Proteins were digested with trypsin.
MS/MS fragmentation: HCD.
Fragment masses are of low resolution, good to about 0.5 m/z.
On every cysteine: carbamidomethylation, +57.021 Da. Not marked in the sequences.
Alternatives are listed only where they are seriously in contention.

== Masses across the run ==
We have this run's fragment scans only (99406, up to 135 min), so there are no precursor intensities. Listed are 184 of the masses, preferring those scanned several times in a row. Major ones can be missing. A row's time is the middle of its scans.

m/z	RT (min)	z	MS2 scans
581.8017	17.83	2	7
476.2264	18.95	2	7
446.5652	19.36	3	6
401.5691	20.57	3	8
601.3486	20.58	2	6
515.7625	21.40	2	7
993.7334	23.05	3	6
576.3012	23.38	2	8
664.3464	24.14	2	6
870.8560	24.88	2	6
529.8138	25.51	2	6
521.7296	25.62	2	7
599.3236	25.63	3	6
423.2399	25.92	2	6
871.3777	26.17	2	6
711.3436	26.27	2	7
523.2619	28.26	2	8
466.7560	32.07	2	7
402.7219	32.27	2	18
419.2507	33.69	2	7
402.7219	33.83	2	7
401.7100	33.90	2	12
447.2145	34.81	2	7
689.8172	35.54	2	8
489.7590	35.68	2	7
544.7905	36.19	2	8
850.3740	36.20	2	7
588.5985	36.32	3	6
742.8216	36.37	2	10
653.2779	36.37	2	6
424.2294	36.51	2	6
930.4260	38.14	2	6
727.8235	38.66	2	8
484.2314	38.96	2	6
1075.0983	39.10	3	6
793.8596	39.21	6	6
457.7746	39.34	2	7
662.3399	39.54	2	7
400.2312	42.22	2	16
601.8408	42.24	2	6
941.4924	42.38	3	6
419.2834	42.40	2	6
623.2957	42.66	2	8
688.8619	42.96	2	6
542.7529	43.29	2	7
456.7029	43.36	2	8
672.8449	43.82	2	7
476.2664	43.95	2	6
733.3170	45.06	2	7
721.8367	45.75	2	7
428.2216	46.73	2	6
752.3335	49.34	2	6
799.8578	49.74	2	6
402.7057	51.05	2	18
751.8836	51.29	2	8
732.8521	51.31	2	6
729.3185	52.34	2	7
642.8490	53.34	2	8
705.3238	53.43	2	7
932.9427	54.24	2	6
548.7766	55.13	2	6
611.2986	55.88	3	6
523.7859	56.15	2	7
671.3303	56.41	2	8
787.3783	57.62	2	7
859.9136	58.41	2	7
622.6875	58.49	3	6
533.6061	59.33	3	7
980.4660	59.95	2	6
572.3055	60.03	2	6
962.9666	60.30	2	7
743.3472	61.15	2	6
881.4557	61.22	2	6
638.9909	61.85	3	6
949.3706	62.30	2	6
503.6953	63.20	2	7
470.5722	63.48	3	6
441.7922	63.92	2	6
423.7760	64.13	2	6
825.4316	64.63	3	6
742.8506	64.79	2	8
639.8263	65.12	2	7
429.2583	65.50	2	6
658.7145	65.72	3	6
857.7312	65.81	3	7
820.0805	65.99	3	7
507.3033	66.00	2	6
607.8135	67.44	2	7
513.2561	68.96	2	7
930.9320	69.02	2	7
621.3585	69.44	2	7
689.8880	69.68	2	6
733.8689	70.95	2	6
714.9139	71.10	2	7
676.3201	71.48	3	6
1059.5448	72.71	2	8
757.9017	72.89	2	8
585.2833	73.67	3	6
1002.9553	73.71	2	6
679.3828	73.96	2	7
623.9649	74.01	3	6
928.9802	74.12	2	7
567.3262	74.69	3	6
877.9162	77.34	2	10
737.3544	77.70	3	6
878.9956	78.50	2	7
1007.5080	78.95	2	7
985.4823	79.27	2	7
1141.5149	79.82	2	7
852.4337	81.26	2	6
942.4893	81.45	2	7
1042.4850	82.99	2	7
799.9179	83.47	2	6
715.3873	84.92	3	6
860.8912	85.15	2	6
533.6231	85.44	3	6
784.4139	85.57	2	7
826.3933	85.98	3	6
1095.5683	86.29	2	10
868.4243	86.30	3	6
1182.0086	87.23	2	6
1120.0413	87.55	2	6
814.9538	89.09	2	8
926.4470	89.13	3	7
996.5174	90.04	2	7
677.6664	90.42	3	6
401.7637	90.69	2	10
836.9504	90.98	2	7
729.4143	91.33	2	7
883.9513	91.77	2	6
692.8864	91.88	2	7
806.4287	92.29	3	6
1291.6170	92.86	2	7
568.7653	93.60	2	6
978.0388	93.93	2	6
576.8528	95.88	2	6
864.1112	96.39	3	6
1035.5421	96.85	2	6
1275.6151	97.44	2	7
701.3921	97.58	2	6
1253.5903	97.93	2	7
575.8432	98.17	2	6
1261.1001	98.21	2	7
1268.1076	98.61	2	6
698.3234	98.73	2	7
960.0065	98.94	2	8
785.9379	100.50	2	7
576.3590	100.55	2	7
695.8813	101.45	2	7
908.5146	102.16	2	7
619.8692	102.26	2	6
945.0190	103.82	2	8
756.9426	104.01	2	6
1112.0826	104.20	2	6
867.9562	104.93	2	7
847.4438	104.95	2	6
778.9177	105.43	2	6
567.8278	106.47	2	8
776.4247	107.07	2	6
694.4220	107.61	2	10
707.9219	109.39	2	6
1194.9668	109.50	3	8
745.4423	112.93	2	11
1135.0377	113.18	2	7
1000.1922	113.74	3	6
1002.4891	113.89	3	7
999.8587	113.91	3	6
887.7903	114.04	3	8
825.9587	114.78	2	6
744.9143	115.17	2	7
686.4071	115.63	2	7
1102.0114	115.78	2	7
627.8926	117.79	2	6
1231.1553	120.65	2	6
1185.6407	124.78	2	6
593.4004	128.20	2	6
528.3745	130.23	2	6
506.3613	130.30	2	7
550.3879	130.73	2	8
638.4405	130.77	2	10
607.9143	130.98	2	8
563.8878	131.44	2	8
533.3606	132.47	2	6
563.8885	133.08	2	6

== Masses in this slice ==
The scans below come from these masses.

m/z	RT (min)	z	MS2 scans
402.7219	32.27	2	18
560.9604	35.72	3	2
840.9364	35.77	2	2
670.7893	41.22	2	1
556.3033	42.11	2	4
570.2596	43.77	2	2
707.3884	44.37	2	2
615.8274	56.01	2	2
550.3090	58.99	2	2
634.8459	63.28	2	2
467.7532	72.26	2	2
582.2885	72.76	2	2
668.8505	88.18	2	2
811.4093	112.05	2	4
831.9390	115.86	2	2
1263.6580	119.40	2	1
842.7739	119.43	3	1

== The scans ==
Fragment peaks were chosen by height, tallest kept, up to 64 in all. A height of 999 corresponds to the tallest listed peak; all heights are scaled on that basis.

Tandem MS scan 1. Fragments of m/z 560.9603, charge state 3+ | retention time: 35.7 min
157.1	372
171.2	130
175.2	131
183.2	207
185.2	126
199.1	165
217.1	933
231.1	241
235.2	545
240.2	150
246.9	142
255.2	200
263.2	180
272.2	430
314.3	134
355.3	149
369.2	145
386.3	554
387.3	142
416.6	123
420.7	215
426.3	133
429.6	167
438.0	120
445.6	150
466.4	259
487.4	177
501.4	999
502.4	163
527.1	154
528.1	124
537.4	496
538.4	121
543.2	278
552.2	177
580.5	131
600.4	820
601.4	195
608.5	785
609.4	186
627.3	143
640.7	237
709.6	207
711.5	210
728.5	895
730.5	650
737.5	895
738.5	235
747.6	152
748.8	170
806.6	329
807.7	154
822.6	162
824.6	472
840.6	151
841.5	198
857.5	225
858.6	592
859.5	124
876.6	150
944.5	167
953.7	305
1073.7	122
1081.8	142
Ranked matches:
1. RPIVAAESEQVDNPR [0.99]
Explained peaks: y1-H2O = 157.1 | y1 = 175.2 | y2 = 272.2 | b7++ or y3-NH3 = 369.2 | y3 = 386.3 | y3 isotope = 387.3 | y7++ = 429.6 | b4 = 466.4 | y4 = 501.4 | y4 isotope = 502.4 | b5 or y9++ = 537.4 | a6 = 580.5 | y5 = 600.4 | y5 isotope = 601.4 | b6 or y11++ = 608.5 | y6-NH3 = 711.5 | y6 = 728.5 | b7 = 737.5 | b7 isotope = 738.5 | b8 = 824.6 | y7 = 857.5 | y8 = 944.5 | b9 = 953.7 | y9 = 1073.7 | b10 = 1081.8

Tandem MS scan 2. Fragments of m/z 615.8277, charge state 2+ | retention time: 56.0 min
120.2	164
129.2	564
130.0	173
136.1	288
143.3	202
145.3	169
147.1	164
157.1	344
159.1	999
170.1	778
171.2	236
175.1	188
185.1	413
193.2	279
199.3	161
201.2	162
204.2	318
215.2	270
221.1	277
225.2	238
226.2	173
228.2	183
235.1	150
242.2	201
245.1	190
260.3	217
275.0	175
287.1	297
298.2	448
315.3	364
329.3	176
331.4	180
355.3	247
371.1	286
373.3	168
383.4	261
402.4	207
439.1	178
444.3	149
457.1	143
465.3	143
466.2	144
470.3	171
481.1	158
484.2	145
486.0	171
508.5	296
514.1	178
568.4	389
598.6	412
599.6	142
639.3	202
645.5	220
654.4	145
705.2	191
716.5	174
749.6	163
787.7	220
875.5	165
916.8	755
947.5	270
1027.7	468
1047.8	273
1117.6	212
Ranked matches:
1. WQEAATAAAALK [0.99]
Explained peaks: y1-H2O = 129.2 | y1 = 147.1 | y2-H2O = 242.2 | y2 = 260.3 | a2 = 287.1 | b2-NH3 = 298.2 | b2 = 315.3 | y3 = 331.4 | y4 = 402.4 | b3 = 444.3 | b5-H2O = 568.4 | y7 = 645.5 | y8 = 716.5 | y10 = 916.8

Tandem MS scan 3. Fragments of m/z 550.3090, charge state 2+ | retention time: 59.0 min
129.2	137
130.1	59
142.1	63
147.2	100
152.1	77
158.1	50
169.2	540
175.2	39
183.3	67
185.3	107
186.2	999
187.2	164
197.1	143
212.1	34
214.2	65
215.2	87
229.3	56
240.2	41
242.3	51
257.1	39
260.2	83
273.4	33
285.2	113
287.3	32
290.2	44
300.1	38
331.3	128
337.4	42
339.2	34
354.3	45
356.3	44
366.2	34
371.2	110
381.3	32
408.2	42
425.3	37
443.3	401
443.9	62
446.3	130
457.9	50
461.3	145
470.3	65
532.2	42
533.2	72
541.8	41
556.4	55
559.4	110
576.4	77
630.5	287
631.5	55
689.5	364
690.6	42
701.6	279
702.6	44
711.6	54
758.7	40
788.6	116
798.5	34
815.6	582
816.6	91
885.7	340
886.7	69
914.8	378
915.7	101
Ranked matches:
1. GQVNAALDALK [0.99]
Explained peaks: y1-H2O = 129.2 | y1 = 147.2 | a2 = 158.1 | b2-NH3 = 169.2 | b2 = 186.2 | y2-H2O = 242.3 | y2 = 260.2 | b3 = 285.2 | y3 = 331.3 | a4 = 371.2 | b4-H2O = 381.3 | y4 = 446.3 | b5 = 470.3 | y5 = 559.4 | y6 = 630.5 | y6 isotope = 631.5 | y7 = 701.6 | y7 isotope = 702.6 | y8-NH3 = 798.5 | y8 = 815.6 | y8 isotope = 816.6 | y9 = 914.8 | y9 isotope = 915.7

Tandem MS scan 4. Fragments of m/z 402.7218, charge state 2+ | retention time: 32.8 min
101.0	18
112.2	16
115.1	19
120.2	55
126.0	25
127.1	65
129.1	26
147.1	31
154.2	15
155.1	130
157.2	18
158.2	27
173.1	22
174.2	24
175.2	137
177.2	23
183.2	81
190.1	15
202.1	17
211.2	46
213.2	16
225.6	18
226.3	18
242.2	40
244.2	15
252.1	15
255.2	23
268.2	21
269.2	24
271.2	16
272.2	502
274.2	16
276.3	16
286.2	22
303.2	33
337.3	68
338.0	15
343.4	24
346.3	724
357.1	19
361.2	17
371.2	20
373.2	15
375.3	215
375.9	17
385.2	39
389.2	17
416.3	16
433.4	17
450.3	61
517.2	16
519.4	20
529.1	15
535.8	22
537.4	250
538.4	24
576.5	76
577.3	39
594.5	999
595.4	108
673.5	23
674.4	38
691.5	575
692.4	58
Ranked matches:
1. IPGSFQR [0.99]
Explained peaks: imm. F = 120.2 | y1-NH3 = 158.2 | y1 = 175.2 | a2 = 183.2 | b2 = 211.2 | b3 = 268.2 | y4++ = 269.2 | y2-NH3 = 286.2 | y2 = 303.2 | y6++ = 346.3 | y3 = 450.3 | y4 = 537.4 | y4 isotope = 538.4 | y5-H2O = 576.5 | y5 = 594.5 | y5 isotope = 595.4 | y6-H2O = 673.5 | y6-NH3 = 674.4 | y6 = 691.5 | y6 isotope = 692.4

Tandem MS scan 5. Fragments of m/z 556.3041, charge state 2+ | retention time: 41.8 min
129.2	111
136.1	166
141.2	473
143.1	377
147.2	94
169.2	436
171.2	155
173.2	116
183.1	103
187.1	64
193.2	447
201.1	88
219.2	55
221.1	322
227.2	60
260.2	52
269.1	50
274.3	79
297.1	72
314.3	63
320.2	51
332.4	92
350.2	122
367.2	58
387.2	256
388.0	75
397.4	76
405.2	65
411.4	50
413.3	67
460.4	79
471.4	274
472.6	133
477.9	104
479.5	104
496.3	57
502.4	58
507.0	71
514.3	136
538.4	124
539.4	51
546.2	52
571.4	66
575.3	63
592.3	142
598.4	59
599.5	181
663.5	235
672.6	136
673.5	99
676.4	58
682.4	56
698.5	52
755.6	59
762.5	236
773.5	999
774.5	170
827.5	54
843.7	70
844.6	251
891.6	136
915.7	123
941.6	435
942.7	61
Ranked matches:
1. AVPAPTDAELK [0.99]
Explained peaks: y1-H2O = 129.2 | a2 = 143.1 | y1 = 147.2 | b2 = 171.2 | y2 = 260.2 | y7++ = 387.2 | y4 = 460.4 | y9++ = 471.4 | y5 = 575.3 | y6 = 676.4 | y7-H2O = 755.6 | y7 = 773.5 | y7 isotope = 774.5 | y8-NH3 = 827.5 | y8 = 844.6 | y9 = 941.6 | y9 isotope = 942.7

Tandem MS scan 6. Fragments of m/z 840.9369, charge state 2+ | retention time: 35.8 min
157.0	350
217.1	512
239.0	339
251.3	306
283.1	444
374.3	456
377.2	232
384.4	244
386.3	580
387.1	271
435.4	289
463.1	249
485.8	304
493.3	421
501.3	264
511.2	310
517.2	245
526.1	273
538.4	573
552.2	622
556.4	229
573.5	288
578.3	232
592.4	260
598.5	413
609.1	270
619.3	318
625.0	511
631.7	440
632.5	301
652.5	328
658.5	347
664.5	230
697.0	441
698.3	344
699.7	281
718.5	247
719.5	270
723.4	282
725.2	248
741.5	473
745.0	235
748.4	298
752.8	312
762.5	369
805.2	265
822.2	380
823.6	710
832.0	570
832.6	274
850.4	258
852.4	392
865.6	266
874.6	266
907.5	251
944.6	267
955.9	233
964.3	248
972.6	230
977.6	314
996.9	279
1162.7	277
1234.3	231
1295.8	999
Same neutral mass as scan 1, at another charge and at about the same time. The peaks in common include scan 1's y3, y4 and y8.
Ranked matches:
1. RPIVAAESEQVDNPR [0.90]
Explained peaks: y1-H2O = 157.0 | y3 = 386.3 | y4 = 501.3 | b7-H2O = 719.5 | precursor-H2O++ = 832.0 | y8 = 944.6 | b11-H2O = 1162.7 | b12 = 1295.8

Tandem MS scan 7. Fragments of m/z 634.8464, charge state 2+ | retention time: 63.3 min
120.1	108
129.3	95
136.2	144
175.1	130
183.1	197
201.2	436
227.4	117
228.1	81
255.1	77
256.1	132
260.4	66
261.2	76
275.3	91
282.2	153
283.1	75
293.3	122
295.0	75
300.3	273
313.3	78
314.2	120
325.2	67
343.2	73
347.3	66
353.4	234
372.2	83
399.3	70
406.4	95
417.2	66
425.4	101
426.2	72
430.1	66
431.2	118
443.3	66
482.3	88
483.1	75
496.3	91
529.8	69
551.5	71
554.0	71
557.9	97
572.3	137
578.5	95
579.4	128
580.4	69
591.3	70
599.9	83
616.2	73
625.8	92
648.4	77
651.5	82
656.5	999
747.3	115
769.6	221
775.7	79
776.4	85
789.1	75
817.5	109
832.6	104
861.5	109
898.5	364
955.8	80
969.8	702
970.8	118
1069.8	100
Ranked matches:
1. EAVAELPAAIER [0.99]
Explained peaks: y1 = 175.1 | b2-H2O = 183.1 | b2 = 201.2 | b3-H2O = 282.2 | b3 = 300.3 | b4-H2O = 353.4 | y3-H2O = 399.3 | y3 = 417.2 | b5-H2O = 482.3 | precursor-H2O++ = 625.8 | y6 = 656.5 | y7 = 769.6 | y8 = 898.5 | y9 = 969.8 | y9 isotope = 970.8

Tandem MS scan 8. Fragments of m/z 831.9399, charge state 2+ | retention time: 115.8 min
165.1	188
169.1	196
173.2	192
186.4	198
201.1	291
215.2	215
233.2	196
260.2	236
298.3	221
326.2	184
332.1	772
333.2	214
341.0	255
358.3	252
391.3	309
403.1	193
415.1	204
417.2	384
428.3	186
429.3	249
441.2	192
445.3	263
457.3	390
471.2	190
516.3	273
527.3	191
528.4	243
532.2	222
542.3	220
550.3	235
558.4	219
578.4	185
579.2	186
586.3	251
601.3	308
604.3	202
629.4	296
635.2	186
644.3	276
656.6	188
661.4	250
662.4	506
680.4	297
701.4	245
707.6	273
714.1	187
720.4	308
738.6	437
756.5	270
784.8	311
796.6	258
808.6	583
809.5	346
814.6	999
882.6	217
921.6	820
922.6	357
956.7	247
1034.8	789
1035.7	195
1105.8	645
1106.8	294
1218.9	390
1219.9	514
Ranked matches:
1. TDDILAILTEQQFR [0.99]
Explained peaks: b3 = 332.1 | b4 = 445.3 | b5 = 558.4 | y4 = 578.4 | b6 = 629.4 | y5 = 707.6 | y6 = 808.6 | y6 isotope = 809.5 | y7 = 921.6 | y7 isotope = 922.6 | b9 = 956.7 | y8 = 1034.8 | y8 isotope = 1035.7 | y9 = 1105.8 | y9 isotope = 1106.8 | y10 = 1218.9

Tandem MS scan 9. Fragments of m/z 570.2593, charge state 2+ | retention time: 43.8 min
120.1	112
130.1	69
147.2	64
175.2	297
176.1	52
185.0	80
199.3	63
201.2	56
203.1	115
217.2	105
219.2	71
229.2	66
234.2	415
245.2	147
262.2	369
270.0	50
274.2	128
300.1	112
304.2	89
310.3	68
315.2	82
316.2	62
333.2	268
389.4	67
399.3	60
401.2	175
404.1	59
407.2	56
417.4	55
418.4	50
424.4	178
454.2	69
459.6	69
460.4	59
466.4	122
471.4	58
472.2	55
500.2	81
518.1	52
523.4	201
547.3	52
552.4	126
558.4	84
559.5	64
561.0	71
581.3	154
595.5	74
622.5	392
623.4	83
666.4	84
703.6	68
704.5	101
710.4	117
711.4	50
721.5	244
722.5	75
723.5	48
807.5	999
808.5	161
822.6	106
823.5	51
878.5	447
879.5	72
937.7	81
Ranked matches:
1. NFAPEDYQR [0.99]
Explained peaks: imm. F = 120.1 | y1 = 175.2 | a2 = 234.2 | b2-NH3 = 245.2 | b2 = 262.2 | b3-H2O = 315.2 | b3 = 333.2 | y3 = 466.4 | y4 = 581.3 | y5 = 710.4 | y5 isotope = 711.4 | y6 = 807.5 | y6 isotope = 808.5 | y7 = 878.5 | y7 isotope = 879.5

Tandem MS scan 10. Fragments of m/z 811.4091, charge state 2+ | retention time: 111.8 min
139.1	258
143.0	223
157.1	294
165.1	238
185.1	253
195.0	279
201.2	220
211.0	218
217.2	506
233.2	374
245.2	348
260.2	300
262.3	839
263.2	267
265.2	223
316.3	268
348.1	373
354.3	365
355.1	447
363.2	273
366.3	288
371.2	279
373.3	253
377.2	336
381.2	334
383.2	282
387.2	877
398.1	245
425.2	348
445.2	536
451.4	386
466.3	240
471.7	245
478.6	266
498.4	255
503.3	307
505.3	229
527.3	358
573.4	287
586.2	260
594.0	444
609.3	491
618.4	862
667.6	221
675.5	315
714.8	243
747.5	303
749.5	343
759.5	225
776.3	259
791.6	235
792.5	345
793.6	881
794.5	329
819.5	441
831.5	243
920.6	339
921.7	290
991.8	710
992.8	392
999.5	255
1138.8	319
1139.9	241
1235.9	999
Ranked matches:
1. VGDDPFAEFALAEIK [0.99]
Explained peaks: b2-H2O = 139.1 | b2 = 157.1 | y2 = 260.2 | b4 = 387.2 | b5-H2O = 466.3 | y5 = 573.4 | y11++ = 618.4 | y7 = 791.6 | b8 = 831.5 | y8 = 920.6 | y9 = 991.8 | y9 isotope = 992.8 | y10 = 1138.8 | y10 isotope = 1139.9 | y11 = 1235.9

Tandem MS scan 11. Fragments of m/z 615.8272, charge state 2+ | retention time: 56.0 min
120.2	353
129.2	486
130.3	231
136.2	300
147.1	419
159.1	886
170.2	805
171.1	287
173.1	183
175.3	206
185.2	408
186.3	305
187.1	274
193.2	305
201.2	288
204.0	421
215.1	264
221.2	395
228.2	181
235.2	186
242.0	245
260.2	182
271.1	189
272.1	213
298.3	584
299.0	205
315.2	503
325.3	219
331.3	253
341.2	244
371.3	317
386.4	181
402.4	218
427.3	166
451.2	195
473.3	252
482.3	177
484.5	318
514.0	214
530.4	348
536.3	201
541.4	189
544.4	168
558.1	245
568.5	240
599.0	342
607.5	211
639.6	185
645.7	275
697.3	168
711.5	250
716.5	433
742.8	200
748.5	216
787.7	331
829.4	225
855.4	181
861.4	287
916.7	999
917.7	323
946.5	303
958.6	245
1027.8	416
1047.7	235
Same precursor as scan 2 and at about the same time. Shared peaks include scan 2's b2, y1, y2, y3, y4, y7, y8 and y10.
Ranked matches:
1. WQEAATAAAALK [0.99]
Explained peaks: y1-H2O = 129.2 | y1 = 147.1 | y2 = 260.2 | b2-NH3 = 298.3 | b2 = 315.2 | y3 = 331.3 | y4 = 402.4 | b3-NH3 = 427.3 | y5 = 473.3 | y6 = 544.4 | y7 = 645.7 | y8 = 716.5 | y9 = 787.7 | b8 = 829.4 | y10 = 916.7 | y10 isotope = 917.7

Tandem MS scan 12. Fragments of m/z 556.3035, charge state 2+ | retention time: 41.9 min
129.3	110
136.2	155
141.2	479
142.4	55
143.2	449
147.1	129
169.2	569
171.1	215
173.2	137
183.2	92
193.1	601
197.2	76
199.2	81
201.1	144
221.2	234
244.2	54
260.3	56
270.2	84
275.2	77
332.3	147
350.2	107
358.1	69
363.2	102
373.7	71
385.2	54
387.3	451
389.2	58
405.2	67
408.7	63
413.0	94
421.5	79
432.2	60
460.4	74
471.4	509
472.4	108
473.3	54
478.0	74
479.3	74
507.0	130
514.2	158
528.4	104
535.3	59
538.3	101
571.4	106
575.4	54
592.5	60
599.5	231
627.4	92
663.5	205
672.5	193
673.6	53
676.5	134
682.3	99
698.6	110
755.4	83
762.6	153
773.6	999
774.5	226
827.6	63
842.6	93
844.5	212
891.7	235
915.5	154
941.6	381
The same precursor as scan 5 and at about the same time. The peaks in common include that scan's y4, y5, y6, y7, y7++, y8, y9 and y9++.
Ranked matches:
1. AVPAPTDAELK [0.99]
Explained peaks: y1-H2O = 129.3 | a2 = 143.2 | y1 = 147.1 | b2 = 171.1 | y2 = 260.3 | y7++ = 387.3 | y3 = 389.2 | y4 = 460.4 | y9++ = 471.4 | y5 = 575.4 | y6 = 676.5 | y7-H2O = 755.4 | y7 = 773.6 | y7 isotope = 774.5 | y8-NH3 = 827.6 | y8 = 844.5 | y9 = 941.6

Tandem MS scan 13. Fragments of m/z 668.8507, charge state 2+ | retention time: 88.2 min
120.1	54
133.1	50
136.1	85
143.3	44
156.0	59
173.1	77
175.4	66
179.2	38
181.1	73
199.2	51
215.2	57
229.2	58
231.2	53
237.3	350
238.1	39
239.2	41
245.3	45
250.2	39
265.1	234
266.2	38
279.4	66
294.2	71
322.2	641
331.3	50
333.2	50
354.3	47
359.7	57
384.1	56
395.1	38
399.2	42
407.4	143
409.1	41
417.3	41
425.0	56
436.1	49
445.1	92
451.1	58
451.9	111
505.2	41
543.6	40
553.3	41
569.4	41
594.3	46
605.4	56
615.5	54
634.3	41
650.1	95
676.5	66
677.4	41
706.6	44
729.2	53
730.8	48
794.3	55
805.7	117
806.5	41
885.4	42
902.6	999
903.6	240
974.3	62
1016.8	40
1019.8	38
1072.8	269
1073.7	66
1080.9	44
Ranked matches:
1. TYGLPEAMSLVR [0.99]
Explained peaks: imm. Y = 136.1 | y1 = 175.4 | a2 = 237.3 | b2 = 265.1 | a3 = 294.2 | b3 = 322.2 | a4 = 407.4 | b4-H2O = 417.3 | y8++ = 451.9 | y5 = 605.4 | y6 = 676.5 | y7 = 805.7 | y8 = 902.6 | y8 isotope = 903.6 | y10 = 1072.8 | y10 isotope = 1073.7

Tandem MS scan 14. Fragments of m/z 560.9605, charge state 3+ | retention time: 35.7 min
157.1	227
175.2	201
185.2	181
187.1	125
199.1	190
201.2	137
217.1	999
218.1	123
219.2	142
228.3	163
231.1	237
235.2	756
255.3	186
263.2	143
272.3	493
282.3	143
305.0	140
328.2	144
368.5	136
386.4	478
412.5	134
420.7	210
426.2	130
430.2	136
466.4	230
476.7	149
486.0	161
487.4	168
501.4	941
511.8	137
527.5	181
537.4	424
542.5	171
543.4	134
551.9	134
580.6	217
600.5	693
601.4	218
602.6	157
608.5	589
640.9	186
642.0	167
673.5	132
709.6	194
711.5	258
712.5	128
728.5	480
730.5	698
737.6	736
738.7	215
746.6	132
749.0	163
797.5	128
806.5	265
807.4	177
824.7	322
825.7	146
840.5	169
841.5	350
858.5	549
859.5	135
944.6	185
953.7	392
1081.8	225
Same neutral mass as scan 6, in a different charge state and at about the same time. Shared peaks include scan 6's y3, y4 and y8.
Ranked matches:
1. RPIVAAESEQVDNPR [0.99]
Explained peaks: y1 = 175.2 | y2-NH3 = 255.3 | y2 = 272.3 | b6++ = 305.0 | y3 = 386.4 | b4 = 466.4 | y4 = 501.4 | y9++ or b5 = 537.4 | a6 = 580.6 | y5 = 600.5 | y5 isotope = 601.4 | y11++ or b6 = 608.5 | y6-NH3 = 711.5 | y6-NH3 isotope = 712.5 | y6 = 728.5 | b7 = 737.6 | b7 isotope = 738.7 | b8 = 824.7 | b8 isotope = 825.7 | y7-NH3 = 840.5 | y8 = 944.6 | b9 = 953.7 | b10 = 1081.8

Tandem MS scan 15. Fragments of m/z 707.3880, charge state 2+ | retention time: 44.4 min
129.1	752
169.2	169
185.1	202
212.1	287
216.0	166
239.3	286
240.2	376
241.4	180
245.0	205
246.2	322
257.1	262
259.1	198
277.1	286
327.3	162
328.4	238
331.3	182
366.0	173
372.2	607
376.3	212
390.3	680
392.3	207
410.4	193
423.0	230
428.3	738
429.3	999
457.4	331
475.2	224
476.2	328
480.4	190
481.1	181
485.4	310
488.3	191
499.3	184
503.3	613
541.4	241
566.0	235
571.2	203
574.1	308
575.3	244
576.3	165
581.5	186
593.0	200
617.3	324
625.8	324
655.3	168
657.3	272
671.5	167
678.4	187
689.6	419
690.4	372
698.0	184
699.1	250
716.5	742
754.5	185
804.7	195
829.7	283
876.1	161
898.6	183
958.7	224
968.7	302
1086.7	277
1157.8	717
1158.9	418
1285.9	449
Ranked matches:
1. KQAQEIVELEAR [0.99]
Explained peaks: b2-H2O = 239.3 | b2-NH3 = 240.2 | y2 = 246.2 | b2 = 257.1 | b3 = 328.4 | y4 = 488.3 | y5 = 617.3 | y6 = 716.5 | y7 = 829.7 | y8 = 958.7 | y9 = 1086.7 | y10 = 1157.8 | y10 isotope = 1158.9 | y11 = 1285.9

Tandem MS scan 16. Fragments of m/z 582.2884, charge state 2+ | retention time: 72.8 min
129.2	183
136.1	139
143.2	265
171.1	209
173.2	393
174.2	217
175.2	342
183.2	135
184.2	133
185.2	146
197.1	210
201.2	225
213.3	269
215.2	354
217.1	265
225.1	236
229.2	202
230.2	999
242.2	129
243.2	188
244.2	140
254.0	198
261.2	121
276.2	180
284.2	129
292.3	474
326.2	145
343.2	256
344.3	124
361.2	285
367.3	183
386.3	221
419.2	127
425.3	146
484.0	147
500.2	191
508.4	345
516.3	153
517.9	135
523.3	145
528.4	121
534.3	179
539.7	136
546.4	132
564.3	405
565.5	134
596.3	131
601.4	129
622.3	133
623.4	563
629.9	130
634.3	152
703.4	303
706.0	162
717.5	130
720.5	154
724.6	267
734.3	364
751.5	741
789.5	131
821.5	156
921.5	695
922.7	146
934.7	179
Ranked matches:
1. ELGLQDFADR [0.99]
Explained peaks: y1 = 175.2 | a2 = 215.2 | b2-H2O = 225.1 | b2 = 243.2 | y3 = 361.2 | y4 = 508.4 | y9++ = 517.9 | y5 = 623.4 | y6 = 751.5 | y8 = 921.5 | y8 isotope = 922.7

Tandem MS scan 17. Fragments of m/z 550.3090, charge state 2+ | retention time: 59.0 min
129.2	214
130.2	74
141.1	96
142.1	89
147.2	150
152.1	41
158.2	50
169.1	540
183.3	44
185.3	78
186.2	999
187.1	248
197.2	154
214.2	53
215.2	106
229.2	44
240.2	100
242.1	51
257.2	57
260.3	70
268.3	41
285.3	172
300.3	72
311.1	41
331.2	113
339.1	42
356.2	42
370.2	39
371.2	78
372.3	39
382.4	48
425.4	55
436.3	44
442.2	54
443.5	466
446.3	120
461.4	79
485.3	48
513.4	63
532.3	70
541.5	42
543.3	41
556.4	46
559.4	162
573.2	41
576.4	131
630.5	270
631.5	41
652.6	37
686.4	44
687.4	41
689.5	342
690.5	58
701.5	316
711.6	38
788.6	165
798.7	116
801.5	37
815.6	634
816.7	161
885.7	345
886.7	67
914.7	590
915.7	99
Same precursor as scan 3 and at about the same time. Recurring here: that scan's y2, y3, y4, y5, y6, y7, y8 and y9.
Ranked matches:
1. GQVNAALDALK [0.99]
Explained peaks: y1-H2O = 129.2 | y1 = 147.2 | a2 = 158.2 | b2-NH3 = 169.1 | b2 = 186.2 | a3 = 257.2 | y2 = 260.3 | b3-NH3 = 268.3 | b3 = 285.3 | y3 = 331.2 | a4 = 371.2 | b4-NH3 = 382.4 | y4 = 446.3 | y5 = 559.4 | y6 = 630.5 | y6 isotope = 631.5 | y7 = 701.5 | y8 = 815.6 | y8 isotope = 816.7 | y9 = 914.7 | y9 isotope = 915.7

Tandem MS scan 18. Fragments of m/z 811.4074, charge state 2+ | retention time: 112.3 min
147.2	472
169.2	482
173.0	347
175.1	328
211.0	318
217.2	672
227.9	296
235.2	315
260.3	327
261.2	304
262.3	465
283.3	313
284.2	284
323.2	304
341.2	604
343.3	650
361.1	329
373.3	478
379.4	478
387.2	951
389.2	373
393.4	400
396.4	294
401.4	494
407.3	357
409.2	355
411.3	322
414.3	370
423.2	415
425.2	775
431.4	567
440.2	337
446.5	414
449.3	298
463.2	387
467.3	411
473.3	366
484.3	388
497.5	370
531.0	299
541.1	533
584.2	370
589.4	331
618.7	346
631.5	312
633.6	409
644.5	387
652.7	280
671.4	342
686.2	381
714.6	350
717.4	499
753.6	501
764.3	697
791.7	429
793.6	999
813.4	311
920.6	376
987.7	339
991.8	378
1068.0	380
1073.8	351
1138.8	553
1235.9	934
The same precursor as scan 10. Shared peaks include scan 10's b4, y2, y7, y8, y9, y10, y11 and y11++.
Ranked matches:
1. VGDDPFAEFALAEIK [0.99]
Explained peaks: y1 = 147.2 | y2 = 260.3 | b4 = 387.2 | y7++ = 396.4 | b5 = 484.3 | y11++ = 618.7 | b6 = 631.5 | y6 = 644.5 | y7 = 791.7 | y8 = 920.6 | y9 = 991.8 | y10 = 1138.8 | y11 = 1235.9

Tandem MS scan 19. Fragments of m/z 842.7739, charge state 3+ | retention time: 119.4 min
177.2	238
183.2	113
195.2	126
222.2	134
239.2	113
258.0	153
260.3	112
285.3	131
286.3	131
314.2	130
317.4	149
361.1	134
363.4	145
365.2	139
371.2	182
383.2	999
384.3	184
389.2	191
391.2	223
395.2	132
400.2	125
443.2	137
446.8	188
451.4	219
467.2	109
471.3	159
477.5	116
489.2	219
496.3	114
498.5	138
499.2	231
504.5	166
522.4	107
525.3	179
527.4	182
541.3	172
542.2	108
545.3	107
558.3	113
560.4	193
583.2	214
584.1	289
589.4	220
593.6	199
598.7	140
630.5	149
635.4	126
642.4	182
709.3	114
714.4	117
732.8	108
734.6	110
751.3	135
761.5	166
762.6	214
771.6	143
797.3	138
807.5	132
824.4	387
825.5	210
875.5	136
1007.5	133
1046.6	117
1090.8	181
Ranked matches:
1. ADALFYTVGVGASAISQIAQTTDVK [0.90]
Explained peaks: b4 = 371.2 | y7 = 762.6 | y8 = 875.5 | y10 = 1090.8

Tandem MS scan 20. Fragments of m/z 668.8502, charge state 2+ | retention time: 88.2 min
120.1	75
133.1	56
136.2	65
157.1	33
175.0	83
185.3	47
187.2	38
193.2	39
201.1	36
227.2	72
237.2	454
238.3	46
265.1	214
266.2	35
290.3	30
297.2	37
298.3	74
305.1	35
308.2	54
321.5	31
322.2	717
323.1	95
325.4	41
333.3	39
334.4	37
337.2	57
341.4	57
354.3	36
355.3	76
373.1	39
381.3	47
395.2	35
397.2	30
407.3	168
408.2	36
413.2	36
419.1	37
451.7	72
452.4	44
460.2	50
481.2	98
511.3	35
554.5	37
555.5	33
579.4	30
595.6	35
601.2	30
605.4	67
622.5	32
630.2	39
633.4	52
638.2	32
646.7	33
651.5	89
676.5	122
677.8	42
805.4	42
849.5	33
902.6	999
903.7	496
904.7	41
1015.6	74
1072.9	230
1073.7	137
The same precursor as scan 13 and at about the same time. The peaks in common include scan 13's b2, b3, y1, y5, y6, y7 and y8.
Ranked matches:
1. TYGLPEAMSLVR [0.99]
Explained peaks: imm. Y = 136.2 | y1-H2O = 157.1 | y1 = 175.0 | a2 = 237.2 | b2 = 265.1 | b3 = 322.2 | a4 = 407.3 | y5 = 605.4 | a6 = 633.4 | y6 = 676.5 | y7 = 805.4 | y8 = 902.6 | y8 isotope = 903.7 | y9 = 1015.6

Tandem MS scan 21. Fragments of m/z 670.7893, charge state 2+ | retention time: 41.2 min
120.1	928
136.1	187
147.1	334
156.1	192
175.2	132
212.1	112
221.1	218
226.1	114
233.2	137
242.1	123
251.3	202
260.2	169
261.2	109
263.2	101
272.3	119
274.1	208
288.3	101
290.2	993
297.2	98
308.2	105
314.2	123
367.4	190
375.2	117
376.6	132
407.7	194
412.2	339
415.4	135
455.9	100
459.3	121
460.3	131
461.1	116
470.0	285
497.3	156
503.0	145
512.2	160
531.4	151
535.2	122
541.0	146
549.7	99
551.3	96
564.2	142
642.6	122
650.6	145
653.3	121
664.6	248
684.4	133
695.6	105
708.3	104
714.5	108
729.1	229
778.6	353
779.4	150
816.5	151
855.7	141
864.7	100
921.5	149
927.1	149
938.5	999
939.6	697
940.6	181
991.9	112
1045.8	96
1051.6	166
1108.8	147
Ranked matches:
1. AAFICNECAER [0.99]
Explained peaks: imm. F = 120.1 | y1 = 175.2 | b3-H2O = 272.3 | b3 = 290.2 | y3 = 375.2 | y7++ = 470.0 | y6 = 778.6 | y7-NH3 = 921.5 | y7 = 938.5 | y7 isotope = 939.6 | y8 = 1051.6

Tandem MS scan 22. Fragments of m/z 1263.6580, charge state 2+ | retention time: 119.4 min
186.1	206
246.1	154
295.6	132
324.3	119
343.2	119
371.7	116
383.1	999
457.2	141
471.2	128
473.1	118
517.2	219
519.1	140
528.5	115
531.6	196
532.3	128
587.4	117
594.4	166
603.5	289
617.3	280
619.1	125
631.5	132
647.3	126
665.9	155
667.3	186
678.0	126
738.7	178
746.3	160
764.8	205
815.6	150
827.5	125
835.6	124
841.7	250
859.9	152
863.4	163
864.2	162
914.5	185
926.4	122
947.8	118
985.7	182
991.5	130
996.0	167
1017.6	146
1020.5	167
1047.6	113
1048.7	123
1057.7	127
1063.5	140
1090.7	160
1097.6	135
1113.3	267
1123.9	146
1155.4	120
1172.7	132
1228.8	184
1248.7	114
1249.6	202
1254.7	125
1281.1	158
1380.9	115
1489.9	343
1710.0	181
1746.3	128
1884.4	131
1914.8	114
Ranked matches:
1. ADALFYTVGVGASAISQIAQTTDVK [0.60]
Explained peaks: y2 = 246.1 | a4 or y3-H2O = 343.2 | b8-H2O = 863.4 | y10 = 1090.7 | precursor-H2O++ = 1254.7 | y15 = 1489.9

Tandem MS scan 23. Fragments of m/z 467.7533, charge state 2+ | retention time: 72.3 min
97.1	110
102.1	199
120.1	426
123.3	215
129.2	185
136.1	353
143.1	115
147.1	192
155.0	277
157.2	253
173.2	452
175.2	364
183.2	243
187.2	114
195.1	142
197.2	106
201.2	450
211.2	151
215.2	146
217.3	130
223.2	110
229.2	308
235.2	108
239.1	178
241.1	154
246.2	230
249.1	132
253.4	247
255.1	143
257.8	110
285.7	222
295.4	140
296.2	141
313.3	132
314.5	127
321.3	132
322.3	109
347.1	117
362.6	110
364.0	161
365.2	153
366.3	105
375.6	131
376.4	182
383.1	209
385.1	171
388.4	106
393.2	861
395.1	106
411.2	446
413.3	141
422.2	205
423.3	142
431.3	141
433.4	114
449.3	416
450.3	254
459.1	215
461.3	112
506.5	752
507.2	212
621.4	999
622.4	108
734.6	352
Ranked matches:
1. EALDLFAR [0.99]
Explained peaks: a1 = 102.1 | imm. F = 120.1 | y1-H2O = 157.2 | a2 = 173.2 | y1 = 175.2 | b2-H2O = 183.2 | b2 = 201.2 | y2-NH3 = 229.2 | y2 = 246.2 | b3-H2O = 296.2 | y3 = 393.2 | precursor-H2O++ = 459.1 | y4 = 506.5 | y5 = 621.4 | y5 isotope = 622.4 | y6 = 734.6

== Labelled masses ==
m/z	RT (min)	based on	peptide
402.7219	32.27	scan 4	IPGSFQR
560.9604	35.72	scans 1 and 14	RPIVAAESEQVDNPR
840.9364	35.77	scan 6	RPIVAAESEQVDNPR
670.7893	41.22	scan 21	AAFICNECAER
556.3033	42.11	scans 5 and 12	AVPAPTDAELK
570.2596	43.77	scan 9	NFAPEDYQR
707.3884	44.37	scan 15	KQAQEIVELEAR
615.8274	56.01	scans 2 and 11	WQEAATAAAALK
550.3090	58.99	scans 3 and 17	GQVNAALDALK
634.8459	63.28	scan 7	EAVAELPAAIER
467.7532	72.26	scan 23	EALDLFAR
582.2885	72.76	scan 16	ELGLQDFADR
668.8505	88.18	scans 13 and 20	TYGLPEAMSLVR
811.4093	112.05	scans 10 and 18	VGDDPFAEFALAEIK
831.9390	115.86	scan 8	TDDILAILTEQQFR
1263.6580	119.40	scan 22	ADALFYTVGVGASAISQIAQTTDVK (uncertain)
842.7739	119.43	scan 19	ADALFYTVGVGASAISQIAQTTDVK